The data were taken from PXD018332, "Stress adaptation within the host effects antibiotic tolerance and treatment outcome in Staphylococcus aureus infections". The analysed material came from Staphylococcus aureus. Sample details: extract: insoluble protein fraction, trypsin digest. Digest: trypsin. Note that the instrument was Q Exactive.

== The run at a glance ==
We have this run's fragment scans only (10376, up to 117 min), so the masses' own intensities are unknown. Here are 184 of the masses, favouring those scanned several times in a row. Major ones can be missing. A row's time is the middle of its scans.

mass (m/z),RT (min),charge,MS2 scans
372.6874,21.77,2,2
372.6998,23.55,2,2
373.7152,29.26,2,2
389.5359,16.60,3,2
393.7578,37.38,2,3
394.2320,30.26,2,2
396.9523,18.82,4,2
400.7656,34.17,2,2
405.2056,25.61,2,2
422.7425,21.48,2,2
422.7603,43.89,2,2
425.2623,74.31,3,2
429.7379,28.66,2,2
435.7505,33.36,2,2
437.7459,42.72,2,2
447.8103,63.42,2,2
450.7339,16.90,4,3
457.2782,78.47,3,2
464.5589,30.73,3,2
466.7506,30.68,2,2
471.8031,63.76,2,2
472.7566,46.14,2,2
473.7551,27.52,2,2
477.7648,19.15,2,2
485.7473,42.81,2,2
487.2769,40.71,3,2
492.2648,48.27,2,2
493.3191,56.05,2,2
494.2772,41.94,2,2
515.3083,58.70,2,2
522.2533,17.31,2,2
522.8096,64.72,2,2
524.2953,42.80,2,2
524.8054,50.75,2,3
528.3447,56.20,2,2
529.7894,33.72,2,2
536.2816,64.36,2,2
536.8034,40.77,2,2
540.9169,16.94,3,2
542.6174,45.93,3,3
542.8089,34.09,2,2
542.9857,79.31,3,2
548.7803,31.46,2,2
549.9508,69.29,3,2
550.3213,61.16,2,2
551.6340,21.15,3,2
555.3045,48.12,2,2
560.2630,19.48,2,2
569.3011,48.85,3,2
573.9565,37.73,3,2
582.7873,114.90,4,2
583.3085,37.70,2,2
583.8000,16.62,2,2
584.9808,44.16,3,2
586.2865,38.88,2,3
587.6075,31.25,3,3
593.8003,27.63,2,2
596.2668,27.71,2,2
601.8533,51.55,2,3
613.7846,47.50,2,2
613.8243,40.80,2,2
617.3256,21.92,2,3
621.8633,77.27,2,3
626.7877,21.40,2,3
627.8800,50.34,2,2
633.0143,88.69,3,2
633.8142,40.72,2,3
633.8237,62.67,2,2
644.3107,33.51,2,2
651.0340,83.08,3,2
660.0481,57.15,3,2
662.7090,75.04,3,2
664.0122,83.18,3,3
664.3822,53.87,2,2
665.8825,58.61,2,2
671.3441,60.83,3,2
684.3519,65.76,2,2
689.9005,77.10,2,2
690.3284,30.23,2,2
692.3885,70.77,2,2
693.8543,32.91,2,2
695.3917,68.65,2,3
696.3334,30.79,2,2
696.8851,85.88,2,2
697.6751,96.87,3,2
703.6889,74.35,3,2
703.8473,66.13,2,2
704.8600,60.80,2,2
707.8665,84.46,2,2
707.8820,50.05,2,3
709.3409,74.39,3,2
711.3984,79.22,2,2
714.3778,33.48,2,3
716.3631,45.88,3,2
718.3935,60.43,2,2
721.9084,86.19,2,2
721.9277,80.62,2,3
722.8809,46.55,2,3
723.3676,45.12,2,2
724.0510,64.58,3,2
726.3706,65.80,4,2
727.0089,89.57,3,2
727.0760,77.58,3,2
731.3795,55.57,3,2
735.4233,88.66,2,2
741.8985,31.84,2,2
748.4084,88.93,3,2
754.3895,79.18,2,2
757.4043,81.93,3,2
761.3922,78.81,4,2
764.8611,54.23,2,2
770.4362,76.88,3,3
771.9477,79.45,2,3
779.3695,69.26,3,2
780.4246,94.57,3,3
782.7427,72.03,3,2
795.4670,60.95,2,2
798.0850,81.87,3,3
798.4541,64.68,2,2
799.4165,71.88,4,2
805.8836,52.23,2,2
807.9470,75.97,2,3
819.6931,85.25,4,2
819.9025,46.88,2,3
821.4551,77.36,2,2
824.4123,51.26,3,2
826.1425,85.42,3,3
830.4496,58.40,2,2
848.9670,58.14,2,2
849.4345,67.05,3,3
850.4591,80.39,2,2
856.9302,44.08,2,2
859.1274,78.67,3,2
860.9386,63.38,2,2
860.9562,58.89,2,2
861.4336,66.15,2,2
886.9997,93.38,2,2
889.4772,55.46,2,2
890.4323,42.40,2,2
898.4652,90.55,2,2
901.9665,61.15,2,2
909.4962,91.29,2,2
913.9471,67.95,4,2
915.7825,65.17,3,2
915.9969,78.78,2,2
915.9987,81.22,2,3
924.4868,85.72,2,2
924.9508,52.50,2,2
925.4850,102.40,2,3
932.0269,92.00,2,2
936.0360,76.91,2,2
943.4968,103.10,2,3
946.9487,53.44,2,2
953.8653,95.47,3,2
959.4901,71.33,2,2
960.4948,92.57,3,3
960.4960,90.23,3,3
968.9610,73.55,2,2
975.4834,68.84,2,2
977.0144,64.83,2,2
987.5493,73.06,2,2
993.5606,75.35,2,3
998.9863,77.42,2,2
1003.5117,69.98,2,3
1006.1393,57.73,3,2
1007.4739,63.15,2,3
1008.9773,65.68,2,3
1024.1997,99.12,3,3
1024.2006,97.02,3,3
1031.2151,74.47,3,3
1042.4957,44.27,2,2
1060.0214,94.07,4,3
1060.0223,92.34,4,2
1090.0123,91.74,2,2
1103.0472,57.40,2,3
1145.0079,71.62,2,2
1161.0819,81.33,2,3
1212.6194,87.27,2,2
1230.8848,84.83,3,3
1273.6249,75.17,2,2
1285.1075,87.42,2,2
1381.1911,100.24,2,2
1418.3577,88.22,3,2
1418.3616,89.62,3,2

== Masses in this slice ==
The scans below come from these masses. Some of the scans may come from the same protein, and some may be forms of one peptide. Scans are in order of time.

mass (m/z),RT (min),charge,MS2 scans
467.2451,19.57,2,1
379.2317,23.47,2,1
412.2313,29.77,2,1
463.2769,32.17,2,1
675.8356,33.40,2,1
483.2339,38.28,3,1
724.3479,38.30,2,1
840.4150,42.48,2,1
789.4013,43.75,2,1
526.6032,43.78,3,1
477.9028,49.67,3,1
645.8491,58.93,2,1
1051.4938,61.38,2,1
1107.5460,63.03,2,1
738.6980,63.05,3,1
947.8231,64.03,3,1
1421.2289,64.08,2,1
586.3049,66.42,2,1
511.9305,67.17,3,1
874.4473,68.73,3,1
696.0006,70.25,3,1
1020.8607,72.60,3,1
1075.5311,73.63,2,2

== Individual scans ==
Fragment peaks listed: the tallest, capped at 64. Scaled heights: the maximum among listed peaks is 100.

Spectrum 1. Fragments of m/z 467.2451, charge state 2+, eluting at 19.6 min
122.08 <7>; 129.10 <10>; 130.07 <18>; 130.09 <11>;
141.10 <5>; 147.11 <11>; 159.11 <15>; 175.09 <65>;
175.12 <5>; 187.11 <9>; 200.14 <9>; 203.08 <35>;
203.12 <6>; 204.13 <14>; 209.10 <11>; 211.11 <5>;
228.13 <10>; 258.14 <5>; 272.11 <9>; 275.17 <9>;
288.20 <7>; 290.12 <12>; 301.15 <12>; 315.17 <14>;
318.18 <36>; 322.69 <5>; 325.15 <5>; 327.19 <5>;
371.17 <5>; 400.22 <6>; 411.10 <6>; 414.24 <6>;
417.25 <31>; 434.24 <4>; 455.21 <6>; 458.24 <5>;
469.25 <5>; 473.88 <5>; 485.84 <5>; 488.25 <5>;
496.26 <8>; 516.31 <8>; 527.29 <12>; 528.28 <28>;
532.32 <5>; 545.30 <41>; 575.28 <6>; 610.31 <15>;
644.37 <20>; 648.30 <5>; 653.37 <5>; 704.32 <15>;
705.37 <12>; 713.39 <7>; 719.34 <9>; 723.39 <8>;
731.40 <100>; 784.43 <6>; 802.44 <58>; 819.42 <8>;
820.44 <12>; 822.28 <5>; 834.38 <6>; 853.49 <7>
Assignments: none made
Plausible peptides: unassigned

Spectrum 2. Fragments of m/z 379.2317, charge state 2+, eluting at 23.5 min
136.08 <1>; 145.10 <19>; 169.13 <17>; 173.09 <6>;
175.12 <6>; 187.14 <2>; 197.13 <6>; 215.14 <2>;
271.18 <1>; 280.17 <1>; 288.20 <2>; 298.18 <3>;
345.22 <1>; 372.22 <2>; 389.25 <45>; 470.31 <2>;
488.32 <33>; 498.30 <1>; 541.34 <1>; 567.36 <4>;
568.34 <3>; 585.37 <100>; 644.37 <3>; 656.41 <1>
Assignments:
- 175.12: y1
- 288.20: y2
- 389.25: y3
- 488.32: y4
- 585.37: y5
- 656.41: y6
- 173.09: b2
- 271.18: y2-NH3
- 372.22: y3-NH3
- 470.31: y4-H2O
- 567.36: y5-H2O
- 568.34: y5-NH3
- 145.10: a2
- 169.13: internal PV-CO
- 187.14: internal TI-CO
- 197.13: internal PV
- 215.14: internal TI
- 280.17: internal PVT-H2O
- 298.18: internal PVT
Plausible peptides:
* TAPVTIR, secure
From: Pyruvate dehydrogenase E1 component subunit beta (pdhB, P0A0A3)

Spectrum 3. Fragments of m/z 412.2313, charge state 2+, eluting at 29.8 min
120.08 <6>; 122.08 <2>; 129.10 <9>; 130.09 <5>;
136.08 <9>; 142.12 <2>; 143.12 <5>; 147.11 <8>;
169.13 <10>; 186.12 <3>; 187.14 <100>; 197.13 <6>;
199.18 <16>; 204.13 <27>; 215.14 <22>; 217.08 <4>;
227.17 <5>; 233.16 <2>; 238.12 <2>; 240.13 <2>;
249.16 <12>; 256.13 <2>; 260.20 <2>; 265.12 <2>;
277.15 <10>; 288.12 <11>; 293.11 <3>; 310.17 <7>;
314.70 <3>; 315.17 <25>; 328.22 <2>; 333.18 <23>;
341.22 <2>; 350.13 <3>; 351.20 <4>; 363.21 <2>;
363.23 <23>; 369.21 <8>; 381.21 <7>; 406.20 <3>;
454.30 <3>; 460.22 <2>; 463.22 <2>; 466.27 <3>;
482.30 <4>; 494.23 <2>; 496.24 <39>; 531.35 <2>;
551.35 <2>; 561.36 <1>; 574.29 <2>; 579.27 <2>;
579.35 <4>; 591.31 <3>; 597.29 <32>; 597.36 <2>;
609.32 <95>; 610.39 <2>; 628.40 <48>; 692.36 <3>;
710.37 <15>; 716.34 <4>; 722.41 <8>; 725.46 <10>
Assignments:
- 147.11: y1
- 204.13: y2
- 333.18: y3
- 496.24: y4
- 609.32: y5
- 722.41: y6
- 215.14: b2
- 328.22: b3
- 129.10: y1-H2O
- 130.09: y1-NH3
- 186.12: y2-H2O
- 315.17: y3-H2O
- 591.31: y5-H2O
- 197.13: b2-H2O
- 187.14: a2
- 199.18: internal LL-CO
- 227.17: internal LL
- 249.16: internal LY-CO
- 265.12: internal YE-CO
- 277.15: internal LY
- 293.11: internal YE
- 350.13: internal YEG
- 406.20: internal LYE
- 463.22: internal LYEG
- 136.08: immonium Y
Plausible peptides:
* TLLYEGK, secure
From: Phosphoribosylaminoimidazole-succinocarboxamide synthase (purC, P65891)

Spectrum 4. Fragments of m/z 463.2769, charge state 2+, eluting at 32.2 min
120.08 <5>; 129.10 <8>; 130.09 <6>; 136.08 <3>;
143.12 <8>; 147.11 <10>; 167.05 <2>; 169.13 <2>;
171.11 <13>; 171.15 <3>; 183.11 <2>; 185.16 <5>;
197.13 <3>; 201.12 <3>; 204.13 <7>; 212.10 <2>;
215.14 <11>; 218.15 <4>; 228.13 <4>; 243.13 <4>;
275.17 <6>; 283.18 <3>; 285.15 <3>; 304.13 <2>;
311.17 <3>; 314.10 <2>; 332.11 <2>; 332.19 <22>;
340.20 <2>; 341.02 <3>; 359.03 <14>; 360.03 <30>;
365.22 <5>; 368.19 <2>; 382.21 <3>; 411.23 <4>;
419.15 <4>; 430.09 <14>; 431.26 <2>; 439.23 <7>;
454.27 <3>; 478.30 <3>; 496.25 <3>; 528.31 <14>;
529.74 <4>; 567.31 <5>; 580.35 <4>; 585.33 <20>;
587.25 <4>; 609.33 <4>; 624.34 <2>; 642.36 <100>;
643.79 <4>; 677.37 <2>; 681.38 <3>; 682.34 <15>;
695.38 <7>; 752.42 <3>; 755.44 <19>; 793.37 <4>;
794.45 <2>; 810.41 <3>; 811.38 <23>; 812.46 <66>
Assignments:
- 147.11: y1
- 204.13: y2
- 275.17: y3
- 332.19: y4
- 431.26: y5
- 528.31: y6
- 585.33: y7
- 642.36: y8
- 755.44: y9
- 812.46: y10
- 171.11: b2
- 129.10: y1-H2O
- 130.09: y1-NH3
- 143.12: a2
- 454.27: p-H2O²⁺
- 169.13: internal PV-CO
- 197.13: internal PV
- 212.10: internal GGP
- 228.13: internal GIG
- 285.15: internal GIGG
- 311.17: internal GGPV
- 382.21: internal PVGAG
Plausible peptides:
* IGIGGPVGAGK, secure
From: Urease accessory protein UreG (ureG, Q99RX9)

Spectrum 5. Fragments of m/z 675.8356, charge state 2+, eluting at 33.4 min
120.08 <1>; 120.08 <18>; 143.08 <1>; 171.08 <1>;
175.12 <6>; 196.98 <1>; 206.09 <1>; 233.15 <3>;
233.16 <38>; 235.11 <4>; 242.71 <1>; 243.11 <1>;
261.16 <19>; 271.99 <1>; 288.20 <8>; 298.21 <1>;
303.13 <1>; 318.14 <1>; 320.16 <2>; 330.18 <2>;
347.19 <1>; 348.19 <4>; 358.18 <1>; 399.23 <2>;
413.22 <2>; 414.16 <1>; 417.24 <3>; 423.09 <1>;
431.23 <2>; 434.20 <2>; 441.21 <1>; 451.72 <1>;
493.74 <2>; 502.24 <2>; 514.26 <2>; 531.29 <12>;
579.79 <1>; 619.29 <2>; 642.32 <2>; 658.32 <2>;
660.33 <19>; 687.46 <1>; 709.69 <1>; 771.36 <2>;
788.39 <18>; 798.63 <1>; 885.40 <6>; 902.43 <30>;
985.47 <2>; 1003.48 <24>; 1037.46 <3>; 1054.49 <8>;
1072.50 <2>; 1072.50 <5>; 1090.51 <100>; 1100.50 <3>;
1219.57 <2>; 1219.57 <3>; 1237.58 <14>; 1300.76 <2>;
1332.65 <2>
Assignments:
- 175.12: y1
- 288.20: y2
- 417.24: y3
- 531.29: y4
- 660.33: y5
- 788.39: y6
- 902.43: y7
- 451.72: y7²⁺
- 1003.48: y8
- 502.24: y8²⁺
- 1090.51: y9
- 1237.58: y10
- 619.29: y10²⁺
- 261.16: b2
- 348.19: b3
- 399.23: y3-H2O
- 514.26: y4-NH3
- 642.32: y5-H2O
- 771.36: y6-NH3
- 885.40: y7-NH3
- 985.47: y8-H2O
- 1072.50: y9-H2O
- 1219.57: y10-H2O
- 330.18: b3-H2O
- 431.23: b4-H2O
- 233.16: a2
- 235.11: internal FS
- 243.11: internal NQ
- 303.13: internal STN
- 120.08: immonium F
Plausible peptides:
* IFSTNQENELR, secure
From: Phosphoribosylaminoimidazole-succinocarboxamide synthase (purC, P65891)

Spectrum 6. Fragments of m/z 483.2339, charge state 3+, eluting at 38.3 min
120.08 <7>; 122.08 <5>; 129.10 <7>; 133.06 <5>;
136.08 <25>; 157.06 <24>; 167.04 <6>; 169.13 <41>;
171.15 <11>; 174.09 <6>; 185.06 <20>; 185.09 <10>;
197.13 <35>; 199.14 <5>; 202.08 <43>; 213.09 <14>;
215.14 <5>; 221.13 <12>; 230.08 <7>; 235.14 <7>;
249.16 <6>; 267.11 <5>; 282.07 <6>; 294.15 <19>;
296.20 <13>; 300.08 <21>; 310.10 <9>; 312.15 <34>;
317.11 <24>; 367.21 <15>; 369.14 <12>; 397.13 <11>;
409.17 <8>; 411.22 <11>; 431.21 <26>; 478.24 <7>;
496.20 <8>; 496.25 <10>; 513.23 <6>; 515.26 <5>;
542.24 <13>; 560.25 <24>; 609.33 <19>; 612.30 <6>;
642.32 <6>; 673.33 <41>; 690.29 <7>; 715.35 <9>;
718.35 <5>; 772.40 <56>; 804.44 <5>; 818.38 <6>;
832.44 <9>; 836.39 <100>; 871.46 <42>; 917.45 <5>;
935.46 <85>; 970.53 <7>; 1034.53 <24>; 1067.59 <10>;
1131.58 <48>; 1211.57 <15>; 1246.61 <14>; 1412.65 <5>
Assignments:
- 294.15: y2
- 431.21: y3
- 560.25: y4
- 673.33: y5
- 836.39: y6
- 935.46: y7
- 1034.53: y8
- 1131.58: y9
- 1246.61: y10
- 202.08: b2
- 317.11: b3
- 513.23: b5
- 612.30: b6
- 129.10: y1-H2O
- 367.21: y3-CH4SO
- 496.25: y4-CH4SO
- 542.24: y4-H2O
- 609.33: y5-CH4SO
- 772.40: y6-CH4SO
- 818.38: y6-H2O
- 871.46: y7-CH4SO
- 917.45: y7-H2O
- 970.53: y8-CH4SO
- 1067.59: y9-CH4SO
- 185.06: b2-NH3
- 300.08: b3-NH3
- 397.13: b4-NH3
- 496.20: b5-NH3
- 174.09: a2
- 169.13: internal PV-CO
- 171.15: internal VV-CO
- 185.09: internal DP-CO
- 197.13: internal PV
- 199.14: internal VV
- 213.09: internal DP
- 230.08: internal ND
- 267.11: internal EH
- 296.20: internal PVV
- 312.15: internal DPV
- 411.22: internal DPVV
- 136.08: immonium Y
Plausible peptides:
* SNDPVVYLEHM[+15.9949]K, secure
From: Pyruvate dehydrogenase E1 component subunit beta (pdhB, P0A0A3)

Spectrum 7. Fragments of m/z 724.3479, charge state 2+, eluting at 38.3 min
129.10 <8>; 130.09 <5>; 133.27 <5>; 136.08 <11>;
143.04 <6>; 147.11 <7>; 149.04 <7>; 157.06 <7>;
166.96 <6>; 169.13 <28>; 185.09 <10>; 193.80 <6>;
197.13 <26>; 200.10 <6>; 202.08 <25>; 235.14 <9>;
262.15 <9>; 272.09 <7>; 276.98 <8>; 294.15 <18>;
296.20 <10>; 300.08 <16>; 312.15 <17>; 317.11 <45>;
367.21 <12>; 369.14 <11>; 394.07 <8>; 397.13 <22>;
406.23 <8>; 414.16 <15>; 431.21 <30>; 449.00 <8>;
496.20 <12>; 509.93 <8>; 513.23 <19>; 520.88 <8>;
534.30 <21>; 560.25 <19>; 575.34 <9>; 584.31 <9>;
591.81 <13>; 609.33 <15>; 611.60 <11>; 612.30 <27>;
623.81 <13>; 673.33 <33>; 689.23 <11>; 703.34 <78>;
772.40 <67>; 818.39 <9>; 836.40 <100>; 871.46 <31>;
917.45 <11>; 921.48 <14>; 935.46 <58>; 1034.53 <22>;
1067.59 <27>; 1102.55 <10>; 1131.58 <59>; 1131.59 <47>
Same neutral mass as scan 6, in a different charge state and at about the same time. The peaks in common include that scan's y2, y3, y4, y5, y6, y7, y8 and y9.
Assignments:
- 147.11: y1
- 294.15: y2
- 431.21: y3
- 560.25: y4
- 673.33: y5
- 836.40: y6
- 935.46: y7
- 1034.53: y8
- 1131.59: y9
- 623.81: y10²⁺
- 202.08: b2
- 317.11: b3
- 414.16: b4
- 513.23: b5
- 612.30: b6
- 129.10: y1-H2O
- 130.09: y1-NH3
- 367.21: y3-CH4SO
- 609.33: y5-CH4SO
- 772.40: y6-CH4SO
- 818.39: y6-H2O
- 871.46: y7-CH4SO
- 917.45: y7-H2O
- 1067.59: y9-CH4SO
- 591.81: y10-CH4SO²⁺
- 300.08: b3-NH3
- 397.13: b4-NH3
- 496.20: b5-NH3
- 169.13: internal PV-CO
- 197.13: internal PV
- 296.20: internal PVV
- 312.15: internal DPV
- 136.08: immonium Y
Plausible peptides:
* SNDPVVYLEHM[+15.9949]K, secure
From: Pyruvate dehydrogenase E1 component subunit beta (pdhB, P0A0A3)

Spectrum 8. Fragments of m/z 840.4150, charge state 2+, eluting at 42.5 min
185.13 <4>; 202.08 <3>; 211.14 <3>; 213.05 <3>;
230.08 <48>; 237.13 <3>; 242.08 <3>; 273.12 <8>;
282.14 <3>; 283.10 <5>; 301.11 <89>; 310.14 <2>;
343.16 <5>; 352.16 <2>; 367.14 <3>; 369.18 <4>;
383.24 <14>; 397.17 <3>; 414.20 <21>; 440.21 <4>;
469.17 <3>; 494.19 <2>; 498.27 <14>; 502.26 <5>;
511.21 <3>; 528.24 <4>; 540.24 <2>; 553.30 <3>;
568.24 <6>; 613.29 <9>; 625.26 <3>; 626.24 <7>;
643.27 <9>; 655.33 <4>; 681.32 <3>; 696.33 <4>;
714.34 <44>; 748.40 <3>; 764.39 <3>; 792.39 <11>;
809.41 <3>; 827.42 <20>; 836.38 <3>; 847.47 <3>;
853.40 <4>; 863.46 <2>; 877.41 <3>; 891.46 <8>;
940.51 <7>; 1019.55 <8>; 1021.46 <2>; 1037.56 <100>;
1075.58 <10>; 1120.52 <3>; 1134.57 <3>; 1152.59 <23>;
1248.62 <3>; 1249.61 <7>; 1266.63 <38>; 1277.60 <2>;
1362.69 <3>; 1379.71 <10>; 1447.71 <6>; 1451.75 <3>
Assignments:
- 383.24: y3
- 498.27: y4
- 613.29: y5
- 714.34: y6
- 827.42: y7
- 940.51: y8
- 1037.56: y9
- 1152.59: y10
- 1266.63: y11
- 1379.71: y12
- 230.08: b2
- 301.11: b3
- 414.20: b4
- 528.24: b5
- 643.27: b6
- 853.40: b8
- 696.33: y6-H2O
- 809.41: y7-H2O
- 1019.55: y9-H2O
- 1134.57: y10-H2O
- 1248.62: y11-H2O
- 1249.61: y11-NH3
- 1362.69: y12-NH3
- 213.05: b2-NH3
- 283.10: b3-H2O
- 397.17: b4-NH3
- 511.21: b5-NH3
- 625.26: b6-H2O
- 626.24: b6-NH3
- 836.38: b8-NH3
- 202.08: a2
- 273.12: a3
- 185.13: internal AL
- 211.14: internal PL
- 237.13: internal HV
- 343.16: internal LND
- 352.16: internal DHV
- 440.21: internal LNDP
- 469.17: internal TDDH
- 655.33: internal PLITDD
Plausible peptides:
* NDALNDPLITDDHVK, secure
From: Phosphoribosylaminoimidazole-succinocarboxamide synthase (purC, P65891)

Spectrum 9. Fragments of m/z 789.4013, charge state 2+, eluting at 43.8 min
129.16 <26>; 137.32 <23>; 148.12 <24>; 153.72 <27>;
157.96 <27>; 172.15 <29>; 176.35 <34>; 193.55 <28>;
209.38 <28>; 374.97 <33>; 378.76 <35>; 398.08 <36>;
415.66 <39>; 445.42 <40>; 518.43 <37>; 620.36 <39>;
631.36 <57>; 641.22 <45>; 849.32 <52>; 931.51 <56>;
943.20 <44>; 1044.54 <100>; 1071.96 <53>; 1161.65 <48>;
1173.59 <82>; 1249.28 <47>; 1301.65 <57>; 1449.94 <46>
Assignments:
- 631.36: y5
- 1044.54: y9
- 1173.59: y10
- 1301.65: y11
Plausible peptides:
* YLQENGIESHFIK, probable
From: Phosphoribosylaminoimidazole-succinocarboxamide synthase (purC, P65891)

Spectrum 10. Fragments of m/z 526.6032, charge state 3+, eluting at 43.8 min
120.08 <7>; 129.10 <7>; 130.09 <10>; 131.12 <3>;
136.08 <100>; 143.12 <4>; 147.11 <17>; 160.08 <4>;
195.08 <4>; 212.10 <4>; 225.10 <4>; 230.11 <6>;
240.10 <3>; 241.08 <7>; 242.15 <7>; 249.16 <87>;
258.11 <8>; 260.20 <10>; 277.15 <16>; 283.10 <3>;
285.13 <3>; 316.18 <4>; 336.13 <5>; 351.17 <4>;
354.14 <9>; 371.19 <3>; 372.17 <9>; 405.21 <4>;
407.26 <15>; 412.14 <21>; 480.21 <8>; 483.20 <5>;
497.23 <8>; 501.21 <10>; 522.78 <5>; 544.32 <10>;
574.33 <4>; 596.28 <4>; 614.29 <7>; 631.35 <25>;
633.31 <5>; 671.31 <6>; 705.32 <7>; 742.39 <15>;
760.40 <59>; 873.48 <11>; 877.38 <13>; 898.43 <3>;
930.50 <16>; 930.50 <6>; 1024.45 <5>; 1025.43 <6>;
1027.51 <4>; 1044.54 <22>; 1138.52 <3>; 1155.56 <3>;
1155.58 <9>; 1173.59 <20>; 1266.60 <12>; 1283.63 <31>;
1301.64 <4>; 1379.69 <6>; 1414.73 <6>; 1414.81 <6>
Same neutral mass as scan 9, in a different charge state and at about the same time. Shared peaks include that scan's y5, y9, y10 and y11.
Assignments:
- 147.11: y1
- 260.20: y2
- 407.26: y3
- 544.32: y4
- 631.35: y5
- 316.18: y5²⁺
- 760.40: y6
- 873.48: y7
- 930.50: y8
- 1044.54: y9
- 522.78: y9²⁺
- 1173.59: y10
- 1301.64: y11
- 1414.73: y12
- 277.15: b2
- 405.21: b3
- 705.32: b6
- 129.10: y1-H2O
- 130.09: y1-NH3
- 742.39: y6-H2O
- 1027.51: y9-NH3
- 1155.58: y10-H2O
- 1283.63: y11-H2O
- 249.16: a2
- 225.10: internal SH
- 230.11: internal QE-CO
- 240.10: internal QE-H2O
- 242.15: internal LQ
- 258.11: internal QE
- 285.13: internal HF
- 336.13: internal ESH-H2O
- 354.14: internal ESH
- 371.19: internal LQE
- 372.17: internal SHF
- 501.21: internal ESHF
- 120.08: immonium F
- 136.08: immonium Y
Plausible peptides:
* YLQENGIESHFIK, secure
From: Phosphoribosylaminoimidazole-succinocarboxamide synthase (purC, P65891)

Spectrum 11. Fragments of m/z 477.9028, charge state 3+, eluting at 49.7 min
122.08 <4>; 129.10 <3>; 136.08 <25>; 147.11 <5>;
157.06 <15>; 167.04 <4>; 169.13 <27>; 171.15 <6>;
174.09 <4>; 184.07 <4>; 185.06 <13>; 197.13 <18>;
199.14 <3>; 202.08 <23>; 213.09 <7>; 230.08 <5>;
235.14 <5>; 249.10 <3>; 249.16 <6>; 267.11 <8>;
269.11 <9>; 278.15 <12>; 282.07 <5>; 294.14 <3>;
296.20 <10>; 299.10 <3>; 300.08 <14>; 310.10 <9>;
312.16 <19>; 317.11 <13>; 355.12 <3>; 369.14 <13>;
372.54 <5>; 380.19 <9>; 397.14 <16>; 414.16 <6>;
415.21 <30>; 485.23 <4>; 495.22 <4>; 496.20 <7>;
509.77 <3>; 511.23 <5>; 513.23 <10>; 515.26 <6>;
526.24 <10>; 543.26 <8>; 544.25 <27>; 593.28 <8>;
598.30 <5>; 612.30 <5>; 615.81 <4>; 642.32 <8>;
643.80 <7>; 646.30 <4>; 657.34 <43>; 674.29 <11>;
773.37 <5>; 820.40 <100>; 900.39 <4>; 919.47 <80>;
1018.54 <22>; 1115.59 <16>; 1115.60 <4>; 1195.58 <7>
Compared with scan 6, this peptide measures about 15.99 Da lighter. Recurring here: scan 6's b2, b3, b5 and b6. Shifted by that mass: that scan's y2 to 278.15, y3 to 415.21, y4 to 544.25, y5 to 657.34, y6 to 820.40.
Assignments:
- 147.11: y1
- 278.15: y2
- 415.21: y3
- 544.25: y4
- 657.34: y5
- 820.40: y6
- 919.47: y7
- 1018.54: y8
- 509.77: y8²⁺
- 1115.59: y9
- 372.54: y9³⁺
- 615.81: y10²⁺
- 202.08: b2
- 317.11: b3
- 414.16: b4
- 513.23: b5
- 612.30: b6
- 129.10: y1-H2O
- 526.24: y4-H2O
- 184.07: b2-H2O
- 185.06: b2-NH3
- 299.10: b3-H2O
- 300.08: b3-NH3
- 397.14: b4-NH3
- 495.22: b5-H2O
- 496.20: b5-NH3
- 174.09: a2
- 485.23: a5
- 169.13: internal PV-CO
- 171.15: internal VV-CO
- 197.13: internal PV
- 199.14: internal VV
- 213.09: internal DP
- 230.08: internal ND
- 249.10: internal EH-H2O
- 267.11: internal EH
- 269.11: internal HM
- 296.20: internal PVV
- 312.16: internal DPV
- 380.19: internal LEH
- 511.23: internal LEHM
- 543.26: internal YLEH
- 136.08: immonium Y
Plausible peptides:
* SNDPVVYLEHMK, secure
From: Pyruvate dehydrogenase E1 component subunit beta (pdhB, P0A0A3)

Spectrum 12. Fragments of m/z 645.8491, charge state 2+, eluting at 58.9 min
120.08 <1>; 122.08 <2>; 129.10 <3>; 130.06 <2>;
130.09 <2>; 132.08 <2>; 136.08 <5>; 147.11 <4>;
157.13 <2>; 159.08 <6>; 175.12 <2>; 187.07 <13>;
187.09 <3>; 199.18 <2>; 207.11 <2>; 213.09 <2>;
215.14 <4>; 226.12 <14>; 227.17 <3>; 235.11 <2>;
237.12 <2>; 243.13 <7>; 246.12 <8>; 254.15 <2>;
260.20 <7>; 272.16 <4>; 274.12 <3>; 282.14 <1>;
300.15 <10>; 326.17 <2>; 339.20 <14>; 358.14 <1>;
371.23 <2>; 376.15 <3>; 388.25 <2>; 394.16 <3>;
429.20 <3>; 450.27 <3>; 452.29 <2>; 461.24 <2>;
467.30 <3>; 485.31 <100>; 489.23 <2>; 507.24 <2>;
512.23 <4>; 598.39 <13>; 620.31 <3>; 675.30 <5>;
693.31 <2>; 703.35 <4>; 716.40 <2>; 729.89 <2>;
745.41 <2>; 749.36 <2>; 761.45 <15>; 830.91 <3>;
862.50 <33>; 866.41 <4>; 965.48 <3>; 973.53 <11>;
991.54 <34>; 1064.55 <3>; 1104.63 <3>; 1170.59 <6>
Assignments:
- 147.11: y1
- 260.20: y2
- 388.25: y3
- 485.31: y4
- 598.39: y5
- 761.45: y6
- 862.50: y7
- 991.54: y8
- 1104.63: y9
- 187.07: b2
- 300.15: b3
- 429.20: b4
- 693.31: b6
- 129.10: y1-H2O
- 130.09: y1-NH3
- 371.23: y3-NH3
- 467.30: y4-H2O
- 973.53: y8-H2O
- 282.14: b3-H2O
- 512.23: b5-H2O
- 675.30: b6-H2O
- 159.08: a2
- 272.16: a3
- 215.14: internal IE-CO
- 226.12: internal PQ
- 243.13: internal IE
- 339.20: internal IPQ
- 376.15: internal ETY-H2O
- 394.16: internal ETY
- 452.29: internal IPQL
- 507.24: internal IETY
- 136.08: immonium Y
Plausible peptides:
* DAIETYIPQLK, secure
From: TIGR00282 family metallophosphoesterase (GAY51_07510, A0A6A9GUI5)

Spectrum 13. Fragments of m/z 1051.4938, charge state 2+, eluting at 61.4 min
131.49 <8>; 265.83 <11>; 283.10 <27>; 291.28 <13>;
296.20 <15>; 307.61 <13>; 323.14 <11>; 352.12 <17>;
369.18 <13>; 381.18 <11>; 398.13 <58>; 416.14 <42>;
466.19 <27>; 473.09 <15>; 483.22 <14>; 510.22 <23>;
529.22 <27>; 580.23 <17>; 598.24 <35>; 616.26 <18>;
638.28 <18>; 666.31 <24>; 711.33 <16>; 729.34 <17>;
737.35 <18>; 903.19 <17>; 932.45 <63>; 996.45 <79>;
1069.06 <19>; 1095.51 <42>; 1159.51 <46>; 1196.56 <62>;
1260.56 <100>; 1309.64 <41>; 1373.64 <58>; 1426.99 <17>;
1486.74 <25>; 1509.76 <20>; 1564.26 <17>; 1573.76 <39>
Assignments:
- 381.18: y3
- 510.22: y4
- 638.28: y5
- 737.35: y6
- 996.45: y9
- 1159.51: y10
- 1260.56: y11
- 1373.64: y12
- 1573.76: y14
- 416.14: b4
- 529.22: b5
- 616.26: b6
- 729.34: b7
- 932.45: y9-CH4SO
- 1095.51: y10-CH4SO
- 1196.56: y11-CH4SO
- 1309.64: y12-CH4SO
- 1509.76: y14-CH4SO
- 283.10: b3-H2O
- 398.13: b4-H2O
- 598.24: b6-H2O
- 711.33: b7-H2O
Plausible peptides:
* EGNDISIITYGAMVQESM[+15.9949]K, secure
From: Pyruvate dehydrogenase E1 component subunit beta (pdhB, P0A0A3)

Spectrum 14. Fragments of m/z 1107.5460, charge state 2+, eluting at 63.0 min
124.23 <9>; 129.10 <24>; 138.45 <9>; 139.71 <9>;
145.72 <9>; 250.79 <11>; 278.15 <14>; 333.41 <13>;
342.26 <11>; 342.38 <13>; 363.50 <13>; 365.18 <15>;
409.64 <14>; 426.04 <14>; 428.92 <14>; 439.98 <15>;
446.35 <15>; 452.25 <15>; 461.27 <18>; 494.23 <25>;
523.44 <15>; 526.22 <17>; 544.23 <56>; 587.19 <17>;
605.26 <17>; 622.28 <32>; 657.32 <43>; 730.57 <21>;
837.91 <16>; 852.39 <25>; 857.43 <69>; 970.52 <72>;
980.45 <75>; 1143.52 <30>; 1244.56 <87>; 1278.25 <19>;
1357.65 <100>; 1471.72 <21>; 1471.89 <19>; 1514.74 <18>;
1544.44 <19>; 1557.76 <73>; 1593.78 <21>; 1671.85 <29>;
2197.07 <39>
Assignments:
- 278.15: y2
- 365.18: y3
- 494.23: y4
- 622.28: y5
- 852.39: y7
- 980.45: y9
- 1143.52: y10
- 1244.56: y11
- 1357.65: y12
- 1557.76: y14
- 544.23: b5
- 657.32: b6
- 857.43: b8
- 970.52: b9
- 129.10: y1-H2O
- 605.26: y5-NH3
- 526.22: b5-H2O
Plausible peptides:
* KEGNDISIITYGAMVQESMK, secure
From: Pyruvate dehydrogenase E1 component subunit beta (pdhB, P0A0A3)

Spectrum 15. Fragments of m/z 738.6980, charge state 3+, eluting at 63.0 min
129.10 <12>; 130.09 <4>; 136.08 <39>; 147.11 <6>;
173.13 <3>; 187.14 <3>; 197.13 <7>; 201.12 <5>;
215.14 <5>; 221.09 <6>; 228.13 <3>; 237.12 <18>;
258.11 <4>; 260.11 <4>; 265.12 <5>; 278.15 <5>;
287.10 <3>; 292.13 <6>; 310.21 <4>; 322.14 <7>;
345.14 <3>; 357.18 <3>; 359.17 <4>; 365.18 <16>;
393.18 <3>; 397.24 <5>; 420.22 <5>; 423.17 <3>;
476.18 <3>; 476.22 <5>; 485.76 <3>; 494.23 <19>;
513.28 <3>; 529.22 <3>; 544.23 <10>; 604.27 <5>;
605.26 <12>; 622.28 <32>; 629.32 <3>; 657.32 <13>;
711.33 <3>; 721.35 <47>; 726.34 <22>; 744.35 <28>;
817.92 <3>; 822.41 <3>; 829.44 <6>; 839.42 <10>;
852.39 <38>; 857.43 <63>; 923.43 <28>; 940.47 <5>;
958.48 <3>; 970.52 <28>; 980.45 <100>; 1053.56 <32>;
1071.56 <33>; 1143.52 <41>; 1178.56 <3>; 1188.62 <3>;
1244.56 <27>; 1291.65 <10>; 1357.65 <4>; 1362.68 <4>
The same neutral mass as scan 14, at another charge and at about the same time. Recurring here: scan 14's y3, y4, y5, y7, y9, y10, y11 and y12.
Assignments:
- 147.11: y1
- 278.15: y2
- 365.18: y3
- 494.23: y4
- 622.28: y5
- 721.35: y6
- 852.39: y7
- 923.43: y8
- 980.45: y9
- 1143.52: y10
- 1244.56: y11
- 1357.65: y12
- 544.23: b5
- 657.32: b6
- 744.35: b7
- 857.43: b8
- 970.52: b9
- 485.76: b9²⁺
- 1071.56: b10
- 1291.65: b12
- 1362.68: b13
- 129.10: y1-H2O
- 130.09: y1-NH3
- 476.22: y4-H2O
- 604.27: y5-H2O
- 605.26: y5-NH3
- 726.34: b7-H2O
- 839.42: b8-H2O
- 420.22: b8-H2O²⁺
- 1053.56: b10-H2O
- 629.32: a6
- 829.44: a8
- 173.13: internal IS-CO
- 187.14: internal IT-CO
- 197.13: internal IT-H2O
- 201.12: internal IS
- 215.14: internal IT
- 221.09: internal YG
- 228.13: internal VQ
- 237.12: internal TY-CO
- 258.11: internal QE
- 260.11: internal GAM
- 265.12: internal TY
- 287.10: internal GND
- 292.13: internal YGA
- 322.14: internal TYG
- 345.14: internal QES
- 357.18: internal VQE
- 359.17: internal MVQ
- 393.18: internal TYGA
- 423.17: internal YGAM
- 476.18: internal QESM
- 136.08: immonium Y
Plausible peptides:
* KEGNDISIITYGAMVQESMK, secure
From: Pyruvate dehydrogenase E1 component subunit beta (pdhB, P0A0A3)

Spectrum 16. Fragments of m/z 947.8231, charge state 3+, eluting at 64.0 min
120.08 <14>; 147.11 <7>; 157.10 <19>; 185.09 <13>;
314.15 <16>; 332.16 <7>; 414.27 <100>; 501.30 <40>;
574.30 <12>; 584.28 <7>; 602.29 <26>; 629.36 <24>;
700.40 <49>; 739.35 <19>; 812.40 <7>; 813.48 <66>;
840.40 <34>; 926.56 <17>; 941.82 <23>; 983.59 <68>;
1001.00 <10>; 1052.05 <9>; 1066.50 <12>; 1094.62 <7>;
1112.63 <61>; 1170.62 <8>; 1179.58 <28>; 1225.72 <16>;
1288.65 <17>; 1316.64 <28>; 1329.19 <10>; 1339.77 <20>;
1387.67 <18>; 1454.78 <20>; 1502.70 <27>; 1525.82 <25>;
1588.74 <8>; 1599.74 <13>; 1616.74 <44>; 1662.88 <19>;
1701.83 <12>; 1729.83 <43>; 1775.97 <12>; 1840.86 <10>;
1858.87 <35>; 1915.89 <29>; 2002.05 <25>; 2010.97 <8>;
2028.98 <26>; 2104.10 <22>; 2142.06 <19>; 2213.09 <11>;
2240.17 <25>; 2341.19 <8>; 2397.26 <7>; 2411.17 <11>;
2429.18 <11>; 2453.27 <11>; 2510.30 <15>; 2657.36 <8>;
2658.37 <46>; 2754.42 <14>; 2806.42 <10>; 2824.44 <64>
Assignments:
- 147.11: y1
- 414.27: y4
- 501.30: y5
- 629.36: y6
- 700.40: y7
- 813.48: y8
- 926.56: y9
- 983.59: y10
- 1112.63: y11
- 1225.72: y12
- 1339.77: y13
- 1454.78: y14
- 1525.82: y15
- 1662.88: y16
- 1775.97: y17
- 2002.05: y19
- 1052.05: y20²⁺
- 2240.17: y21
- 2453.27: y24
- 2510.30: y25
- 2657.36: y26
- 1329.19: y26²⁺
- 2754.42: y27
- 185.09: b2
- 332.16: b3
- 602.29: b7
- 739.35: b8
- 840.40: b9
- 1066.50: b11
- 1179.58: b12
- 1316.64: b13
- 1387.67: b14
- 1502.70: b15
- 1616.74: b16
- 1729.83: b17
- 1858.87: b18
- 1915.89: b19
- 2028.98: b20
- 2142.06: b21
- 2213.09: b22
- 1094.62: y11-H2O
- 314.15: b3-H2O
- 584.28: b7-H2O
- 1840.86: b18-H2O
- 2010.97: b20-H2O
- 2411.17: b24-NH3
- 157.10: a2
- 574.30: a7
- 812.40: a9
- 1288.65: a13
- 1588.74: a16
- 1701.83: a17
- 941.82: p-H2O³⁺
- 120.08: immonium F
Plausible peptides:
* SPFGGGVHTPELHADNLEGILAQSPGLK, secure
From: Pyruvate dehydrogenase E1 component subunit beta (pdhB, P0A0A3)

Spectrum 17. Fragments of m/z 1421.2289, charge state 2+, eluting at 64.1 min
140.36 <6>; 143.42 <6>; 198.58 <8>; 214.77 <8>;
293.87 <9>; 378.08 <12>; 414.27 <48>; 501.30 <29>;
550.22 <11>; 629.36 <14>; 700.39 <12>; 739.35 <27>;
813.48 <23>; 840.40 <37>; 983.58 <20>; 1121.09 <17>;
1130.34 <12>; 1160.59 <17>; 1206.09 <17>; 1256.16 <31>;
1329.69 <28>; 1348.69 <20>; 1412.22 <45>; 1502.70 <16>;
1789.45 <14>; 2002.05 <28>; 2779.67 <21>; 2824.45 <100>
Same neutral mass as scan 16, in a different charge state and at about the same time. Shared peaks include scan 16's b15, y4, y5, y6, y7, y8, y10 and y19.
Assignments:
- 414.27: y4
- 501.30: y5
- 629.36: y6
- 700.39: y7
- 813.48: y8
- 983.58: y10
- 2002.05: y19
- 739.35: b8
- 840.40: b9
- 1502.70: b15
- 1206.09: b24-NH3²⁺
- 1412.22: p-H2O²⁺
Plausible peptides:
* SPFGGGVHTPELHADNLEGILAQSPGLK, probable
From: Pyruvate dehydrogenase E1 component subunit beta (pdhB, P0A0A3)

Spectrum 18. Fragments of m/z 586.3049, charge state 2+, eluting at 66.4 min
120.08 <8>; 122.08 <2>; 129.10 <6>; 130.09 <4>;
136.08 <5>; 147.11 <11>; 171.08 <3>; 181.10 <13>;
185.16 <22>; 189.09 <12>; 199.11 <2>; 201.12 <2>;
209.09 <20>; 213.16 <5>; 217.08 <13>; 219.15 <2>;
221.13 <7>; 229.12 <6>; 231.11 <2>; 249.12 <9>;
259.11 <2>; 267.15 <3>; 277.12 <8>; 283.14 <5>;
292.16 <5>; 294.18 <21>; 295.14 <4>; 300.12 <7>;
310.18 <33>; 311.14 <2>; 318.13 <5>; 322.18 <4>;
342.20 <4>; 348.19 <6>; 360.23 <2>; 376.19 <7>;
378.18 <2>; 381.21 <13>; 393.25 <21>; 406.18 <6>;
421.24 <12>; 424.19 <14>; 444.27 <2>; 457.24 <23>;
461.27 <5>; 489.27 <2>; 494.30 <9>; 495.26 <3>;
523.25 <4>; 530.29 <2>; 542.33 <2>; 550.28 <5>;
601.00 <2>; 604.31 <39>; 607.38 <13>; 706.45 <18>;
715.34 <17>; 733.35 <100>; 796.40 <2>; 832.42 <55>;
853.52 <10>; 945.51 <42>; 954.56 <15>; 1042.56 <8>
Assignments:
- 147.11: y1
- 310.18: y2
- 457.24: y3
- 604.31: y4
- 733.35: y5
- 832.42: y6
- 945.51: y7
- 1042.56: y8
- 129.10: y1-H2O
- 130.09: y1-NH3
- 292.16: y2-H2O
- 715.34: y5-H2O
- 209.09: b2-H2O
- 322.18: b3-H2O
- 421.24: b4-H2O
- 550.28: b5-H2O
- 199.11: a2
- 185.16: internal LV-CO
- 201.12: internal VE-CO
- 213.16: internal LV
- 229.12: internal VE
- 249.12: internal EF-CO
- 259.11: internal EF-H2O
- 267.15: internal FF-CO
- 277.12: internal EF
- 283.14: internal FY-CO
- 295.14: internal FF
- 311.14: internal FY
- 342.20: internal LVE
- 376.19: internal VEF
- 406.18: internal EFF-H2O
- 424.19: internal EFF
- 489.27: internal LVEF
- 523.25: internal VEFF
- 120.08: immonium F
- 136.08: immonium Y
Plausible peptides:
* EPLVEFFYK, secure
From: Phosphoribosylaminoimidazole-succinocarboxamide synthase (purC, P65891)
Probable co-eluting peptide: SETFVIISFK (2+), giving b2 217.08, y2 294.18, b3 318.13, y3 381.21, y4 494.30, y5 607.38, y6 706.45, y7 853.52, y8 954.56

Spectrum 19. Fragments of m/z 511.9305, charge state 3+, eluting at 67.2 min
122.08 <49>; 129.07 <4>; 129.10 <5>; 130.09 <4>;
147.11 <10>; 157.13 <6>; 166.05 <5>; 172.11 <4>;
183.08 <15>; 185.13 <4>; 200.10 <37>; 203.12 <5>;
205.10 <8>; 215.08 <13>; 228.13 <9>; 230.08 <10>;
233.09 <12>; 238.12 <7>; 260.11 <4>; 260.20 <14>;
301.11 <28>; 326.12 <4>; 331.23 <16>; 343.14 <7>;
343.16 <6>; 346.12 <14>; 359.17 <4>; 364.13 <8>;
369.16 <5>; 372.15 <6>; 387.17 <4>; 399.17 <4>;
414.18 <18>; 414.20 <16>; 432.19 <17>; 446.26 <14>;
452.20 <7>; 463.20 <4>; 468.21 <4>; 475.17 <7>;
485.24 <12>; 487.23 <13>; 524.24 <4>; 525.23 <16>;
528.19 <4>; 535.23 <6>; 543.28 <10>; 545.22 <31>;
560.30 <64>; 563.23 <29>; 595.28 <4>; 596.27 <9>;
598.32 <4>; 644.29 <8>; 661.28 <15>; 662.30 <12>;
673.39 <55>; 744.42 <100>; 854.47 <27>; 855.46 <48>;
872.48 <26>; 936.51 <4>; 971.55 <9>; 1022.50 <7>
Assignments:
- 147.11: y1
- 260.20: y2
- 331.23: y3
- 446.26: y4
- 560.30: y5
- 673.39: y6
- 744.42: y7
- 872.48: y8
- 971.55: y9
- 200.10: b2
- 432.19: b4
- 563.23: b5
- 662.30: b6
- 129.10: y1-H2O
- 130.09: y1-NH3
- 543.28: y5-NH3
- 854.47: y8-H2O
- 855.46: y8-NH3
- 183.08: b2-NH3
- 414.18: b4-H2O
- 545.22: b5-H2O
- 644.29: b6-H2O
- 172.11: a2
- 535.23: a5
- 157.13: internal AI-CO
- 185.13: internal AI
- 205.10: internal MT-CO
- 215.08: internal MT-H2O
- 228.13: internal VQ
- 230.08: internal ND
- 233.09: internal MT
- 260.11: internal QM
- 301.11: internal NDA
- 343.16: internal IND
- 346.12: internal MTM-H2O
- 359.17: internal MVQ
- 364.13: internal MTM
- 414.20: internal AIND
- 463.20: internal MTMV
Plausible peptides:
* AQMTMVQAINDALK, secure
From: Pyruvate dehydrogenase E1 component subunit beta (pdhB, P0A0A3)

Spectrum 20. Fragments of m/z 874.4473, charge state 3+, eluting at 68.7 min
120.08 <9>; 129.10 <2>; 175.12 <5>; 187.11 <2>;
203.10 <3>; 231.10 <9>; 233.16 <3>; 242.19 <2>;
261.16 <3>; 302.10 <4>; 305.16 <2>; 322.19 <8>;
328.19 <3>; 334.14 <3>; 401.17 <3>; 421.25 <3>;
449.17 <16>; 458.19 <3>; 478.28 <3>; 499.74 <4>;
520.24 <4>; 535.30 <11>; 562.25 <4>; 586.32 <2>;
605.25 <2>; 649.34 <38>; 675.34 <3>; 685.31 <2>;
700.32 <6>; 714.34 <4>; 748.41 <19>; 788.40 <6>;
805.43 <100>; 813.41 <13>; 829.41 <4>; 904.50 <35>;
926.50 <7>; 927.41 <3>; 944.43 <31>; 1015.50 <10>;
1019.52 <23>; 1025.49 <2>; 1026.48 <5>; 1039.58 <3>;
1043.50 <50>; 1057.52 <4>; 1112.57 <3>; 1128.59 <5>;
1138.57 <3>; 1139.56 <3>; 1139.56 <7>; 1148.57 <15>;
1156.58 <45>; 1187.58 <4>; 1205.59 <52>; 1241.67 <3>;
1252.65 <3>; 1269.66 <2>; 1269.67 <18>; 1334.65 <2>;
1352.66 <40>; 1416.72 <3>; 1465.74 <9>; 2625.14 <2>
Assignments:
- 175.12: y1
- 322.19: y2
- 421.25: y3
- 478.28: y4
- 535.30: y5
- 649.34: y6
- 748.41: y7
- 805.43: y8
- 904.50: y9
- 1019.52: y10
- 1148.57: y11
- 1205.59: y12
- 1352.66: y13
- 1465.74: y14
- 231.10: b2
- 586.32: b5
- 829.41: b7
- 944.43: b8
- 1043.50: b9
- 1156.58: b10
- 1269.67: b11
- 1416.72: b12
- 305.16: y2-NH3
- 788.40: y8-NH3
- 1187.58: y12-H2O
- 1334.65: y13-H2O
- 927.41: b8-NH3
- 1025.49: b9-H2O
- 1026.48: b9-NH3
- 1138.57: b10-H2O
- 1139.56: b10-NH3
- 1252.65: b11-NH3
- 203.10: a2
- 1015.50: a9
- 1128.59: a10
- 1241.67: a11
- 233.16: internal IF-CO
- 242.19: internal LK
- 261.16: internal IF
- 302.10: internal GED
- 328.19: internal DVL
- 334.14: internal FGE
- 401.17: internal GEDV
- 449.17: internal FGED
- 458.19: internal DQDV
- 120.08: immonium F
Plausible peptides:
* TELKNDQDVLIFGEDVGVNGGVFR, secure
From: Pyruvate dehydrogenase E1 component subunit beta (pdhB, P0A0A3)

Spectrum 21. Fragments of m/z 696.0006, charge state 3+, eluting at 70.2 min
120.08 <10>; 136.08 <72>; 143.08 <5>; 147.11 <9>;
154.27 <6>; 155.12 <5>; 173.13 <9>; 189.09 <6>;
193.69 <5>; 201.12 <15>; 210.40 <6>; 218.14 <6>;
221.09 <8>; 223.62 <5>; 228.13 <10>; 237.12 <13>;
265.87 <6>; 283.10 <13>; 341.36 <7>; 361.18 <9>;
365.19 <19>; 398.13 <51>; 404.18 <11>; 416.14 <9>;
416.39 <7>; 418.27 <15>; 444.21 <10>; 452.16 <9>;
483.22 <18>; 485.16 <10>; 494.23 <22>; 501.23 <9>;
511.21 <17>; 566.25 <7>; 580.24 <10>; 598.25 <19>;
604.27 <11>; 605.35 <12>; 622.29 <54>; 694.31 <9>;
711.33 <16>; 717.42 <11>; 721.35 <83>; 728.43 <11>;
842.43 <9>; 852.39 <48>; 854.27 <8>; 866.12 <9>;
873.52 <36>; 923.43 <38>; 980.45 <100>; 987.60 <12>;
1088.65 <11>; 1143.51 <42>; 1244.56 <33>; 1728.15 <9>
Relative to scan 13, this peptide measures about 15.99 Da lighter. Shared peaks include that scan's b4. Shifted by that mass: scan 13's y3 to 365.19, y4 to 494.23, y5 to 622.29, y6 to 721.35, y9 to 980.45.
Assignments:
- 147.11: y1
- 365.19: y3
- 494.23: y4
- 622.29: y5
- 721.35: y6
- 361.18: y6²⁺
- 852.39: y7
- 923.43: y8
- 980.45: y9
- 1143.51: y10
- 1244.56: y11
- 416.14: b4
- 842.43: b8
- 604.27: y5-H2O
- 283.10: b3-H2O
- 398.13: b4-H2O
- 511.21: b5-H2O
- 598.25: b6-H2O
- 711.33: b7-H2O
- 173.13: internal IS-CO
- 201.12: internal IS
- 221.09: internal YG
- 228.13: internal VQ
- 444.21: internal VQES
- 136.08: immonium Y
Plausible peptides:
* EGNDISIITYGAMVQESMK, secure
From: Pyruvate dehydrogenase E1 component subunit beta (pdhB, P0A0A3)

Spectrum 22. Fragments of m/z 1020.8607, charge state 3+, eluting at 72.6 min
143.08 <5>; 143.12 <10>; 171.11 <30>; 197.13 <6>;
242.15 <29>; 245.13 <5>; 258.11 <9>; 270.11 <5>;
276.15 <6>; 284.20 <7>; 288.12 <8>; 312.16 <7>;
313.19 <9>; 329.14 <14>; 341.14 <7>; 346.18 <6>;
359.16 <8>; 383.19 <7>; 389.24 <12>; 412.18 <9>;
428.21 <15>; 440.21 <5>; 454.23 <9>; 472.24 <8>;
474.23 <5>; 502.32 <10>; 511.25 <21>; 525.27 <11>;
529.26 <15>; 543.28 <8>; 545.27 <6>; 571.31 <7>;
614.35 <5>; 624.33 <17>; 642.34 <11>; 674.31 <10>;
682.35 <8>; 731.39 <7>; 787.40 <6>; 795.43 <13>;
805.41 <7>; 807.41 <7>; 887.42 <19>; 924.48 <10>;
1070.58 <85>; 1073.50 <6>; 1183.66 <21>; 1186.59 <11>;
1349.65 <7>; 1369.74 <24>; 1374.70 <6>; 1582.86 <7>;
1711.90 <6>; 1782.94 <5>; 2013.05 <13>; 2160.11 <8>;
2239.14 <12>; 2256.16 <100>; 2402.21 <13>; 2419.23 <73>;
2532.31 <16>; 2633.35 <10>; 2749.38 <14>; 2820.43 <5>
Assignments:
- 276.15: y2
- 389.24: y3
- 502.32: y4
- 731.39: y6
- 1070.58: y9
- 1183.66: y10
- 1369.74: y11
- 1582.86: y13
- 1711.90: y14
- 1782.94: y15
- 2256.16: y19
- 2419.23: y20
- 2532.31: y21
- 2633.35: y22
- 1374.70: y23²⁺
- 171.11: b2
- 242.15: b3
- 313.19: b4
- 428.21: b5
- 529.26: b6
- 642.34: b7
- 805.41: b8
- 2239.14: y19-NH3
- 2402.21: y20-NH3
- 511.25: b6-H2O
- 624.33: b7-H2O
- 787.40: b8-H2O
- 143.12: a2
- 614.35: a7
- 143.08: internal AA
- 245.13: internal PF
- 258.11: internal AAD
- 270.11: internal ADT-H2O
- 288.12: internal ADT
- 329.14: internal QAE
- 346.18: internal PFT
- 359.16: internal AADT
- 474.23: internal PFTQ
- 545.27: internal PFTQA
- 674.31: internal PFTQAE
- 682.35: internal PNKNDI
Plausible peptides:
* VAAADTIYPFTQAENVWLPNKNDIIEK, secure
From: Pyruvate dehydrogenase E1 component subunit beta (pdhB, P0A0A3)

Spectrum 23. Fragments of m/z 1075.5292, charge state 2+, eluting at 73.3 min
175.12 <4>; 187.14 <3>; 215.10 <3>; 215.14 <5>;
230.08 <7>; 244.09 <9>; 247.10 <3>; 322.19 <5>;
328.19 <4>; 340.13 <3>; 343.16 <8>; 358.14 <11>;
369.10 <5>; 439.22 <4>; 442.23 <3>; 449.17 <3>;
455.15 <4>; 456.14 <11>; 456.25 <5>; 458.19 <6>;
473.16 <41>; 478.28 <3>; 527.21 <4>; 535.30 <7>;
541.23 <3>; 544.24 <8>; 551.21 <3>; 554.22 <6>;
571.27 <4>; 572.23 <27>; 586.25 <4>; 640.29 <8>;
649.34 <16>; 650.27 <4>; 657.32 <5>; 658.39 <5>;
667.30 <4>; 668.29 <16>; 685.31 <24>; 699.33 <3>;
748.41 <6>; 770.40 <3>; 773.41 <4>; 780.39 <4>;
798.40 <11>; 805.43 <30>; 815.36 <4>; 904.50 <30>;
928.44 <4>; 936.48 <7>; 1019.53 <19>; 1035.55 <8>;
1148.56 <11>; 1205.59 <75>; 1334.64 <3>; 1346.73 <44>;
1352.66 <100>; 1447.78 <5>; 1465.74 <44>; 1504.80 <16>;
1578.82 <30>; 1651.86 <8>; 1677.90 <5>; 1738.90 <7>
Compared with scan 20, the neutral mass is about 471.28 Da lighter. The peaks in common include that scan's y7, y8, y9, y10, y11, y12, y13 and y14. Moved by the same mass: that scan's b7 to 358.14 (b3 here), b8 to 473.16 (b4 here), b9 to 572.23 (b5 here), b10 to 685.31 (b6 here), b11 to 798.40 (b7 here).
Assignments:
- 175.12: y1
- 322.19: y2
- 478.28: y4
- 535.30: y5
- 649.34: y6
- 748.41: y7
- 805.43: y8
- 904.50: y9
- 1019.53: y10
- 1148.56: y11
- 1205.59: y12
- 1352.66: y13
- 1465.74: y14
- 1578.82: y15
- 1677.90: y16
- 230.08: b2
- 358.14: b3
- 473.16: b4
- 572.23: b5
- 685.31: b6
- 798.40: b7
- 1334.64: y13-H2O
- 340.13: b3-H2O
- 455.15: b4-H2O
- 456.14: b4-NH3
- 554.22: b5-H2O
- 667.30: b6-H2O
- 668.29: b6-NH3
- 780.39: b7-H2O
- 928.44: b8-NH3
- 544.24: a5
- 657.32: a6
- 770.40: a7
- 215.10: internal DV
- 244.09: internal DQ
- 328.19: internal DVL
- 343.16: internal QDV
- 449.17: internal FGED
- 456.25: internal QDVL
- 458.19: internal DQDV
Plausible peptides:
* NDQDVLIFGEDVGVNGGVFR, secure
From: Pyruvate dehydrogenase E1 component subunit beta (pdhB, P0A0A3)

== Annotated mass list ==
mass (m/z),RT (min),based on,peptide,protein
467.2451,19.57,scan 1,no label,-
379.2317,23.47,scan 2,TAPVTIR,pdhB
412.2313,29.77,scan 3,TLLYEGK,purC
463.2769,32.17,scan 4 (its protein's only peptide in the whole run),IGIGGPVGAGK,ureG (rests on one peptide)
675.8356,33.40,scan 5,IFSTNQENELR,purC
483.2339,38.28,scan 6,SNDPVVYLEHM[+15.9949]K,pdhB
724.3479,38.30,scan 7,SNDPVVYLEHM[+15.9949]K,pdhB
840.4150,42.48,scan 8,NDALNDPLITDDHVK,purC
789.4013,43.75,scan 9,YLQENGIESHFIK,purC
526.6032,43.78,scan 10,YLQENGIESHFIK,purC
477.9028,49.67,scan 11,SNDPVVYLEHMK,pdhB
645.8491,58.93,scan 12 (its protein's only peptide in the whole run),DAIETYIPQLK,TIGR00282 family metallophosphoesterase (A0A6A9GUI5) (rests on one peptide)
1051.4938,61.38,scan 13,EGNDISIITYGAMVQESM[+15.9949]K,pdhB
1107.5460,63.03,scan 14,KEGNDISIITYGAMVQESMK,pdhB
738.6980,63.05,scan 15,KEGNDISIITYGAMVQESMK,pdhB
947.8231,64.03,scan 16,SPFGGGVHTPELHADNLEGILAQSPGLK,pdhB
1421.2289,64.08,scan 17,SPFGGGVHTPELHADNLEGILAQSPGLK,pdhB
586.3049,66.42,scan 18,EPLVEFFYK,purC
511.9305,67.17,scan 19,AQMTMVQAINDALK,pdhB
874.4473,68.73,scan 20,TELKNDQDVLIFGEDVGVNGGVFR,pdhB
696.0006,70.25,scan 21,EGNDISIITYGAMVQESMK,pdhB
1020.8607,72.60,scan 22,VAAADTIYPFTQAENVWLPNKNDIIEK,pdhB
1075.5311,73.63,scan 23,NDQDVLIFGEDVGVNGGVFR,pdhB

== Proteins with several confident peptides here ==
- Scans 2, 6, 7, 11, 13, 14, 15, 16, 17, 19, 20, 21, 22 and 23: 9 peptides of Pyruvate dehydrogenase E1 component subunit beta (pdhB, P0A0A3). These scans cover residues 2-39, 110-144, 164-175, 200-219 and 292-318 of its 325 residues.
- Scans 3, 5, 8, 9, 10 and 18: 5 peptides of Phosphoribosylaminoimidazole-succinocarboxamide synthase (purC, P65891). These scans cover residues 2-8, 12-22, 57-69 and 112-135 of its 234 residues.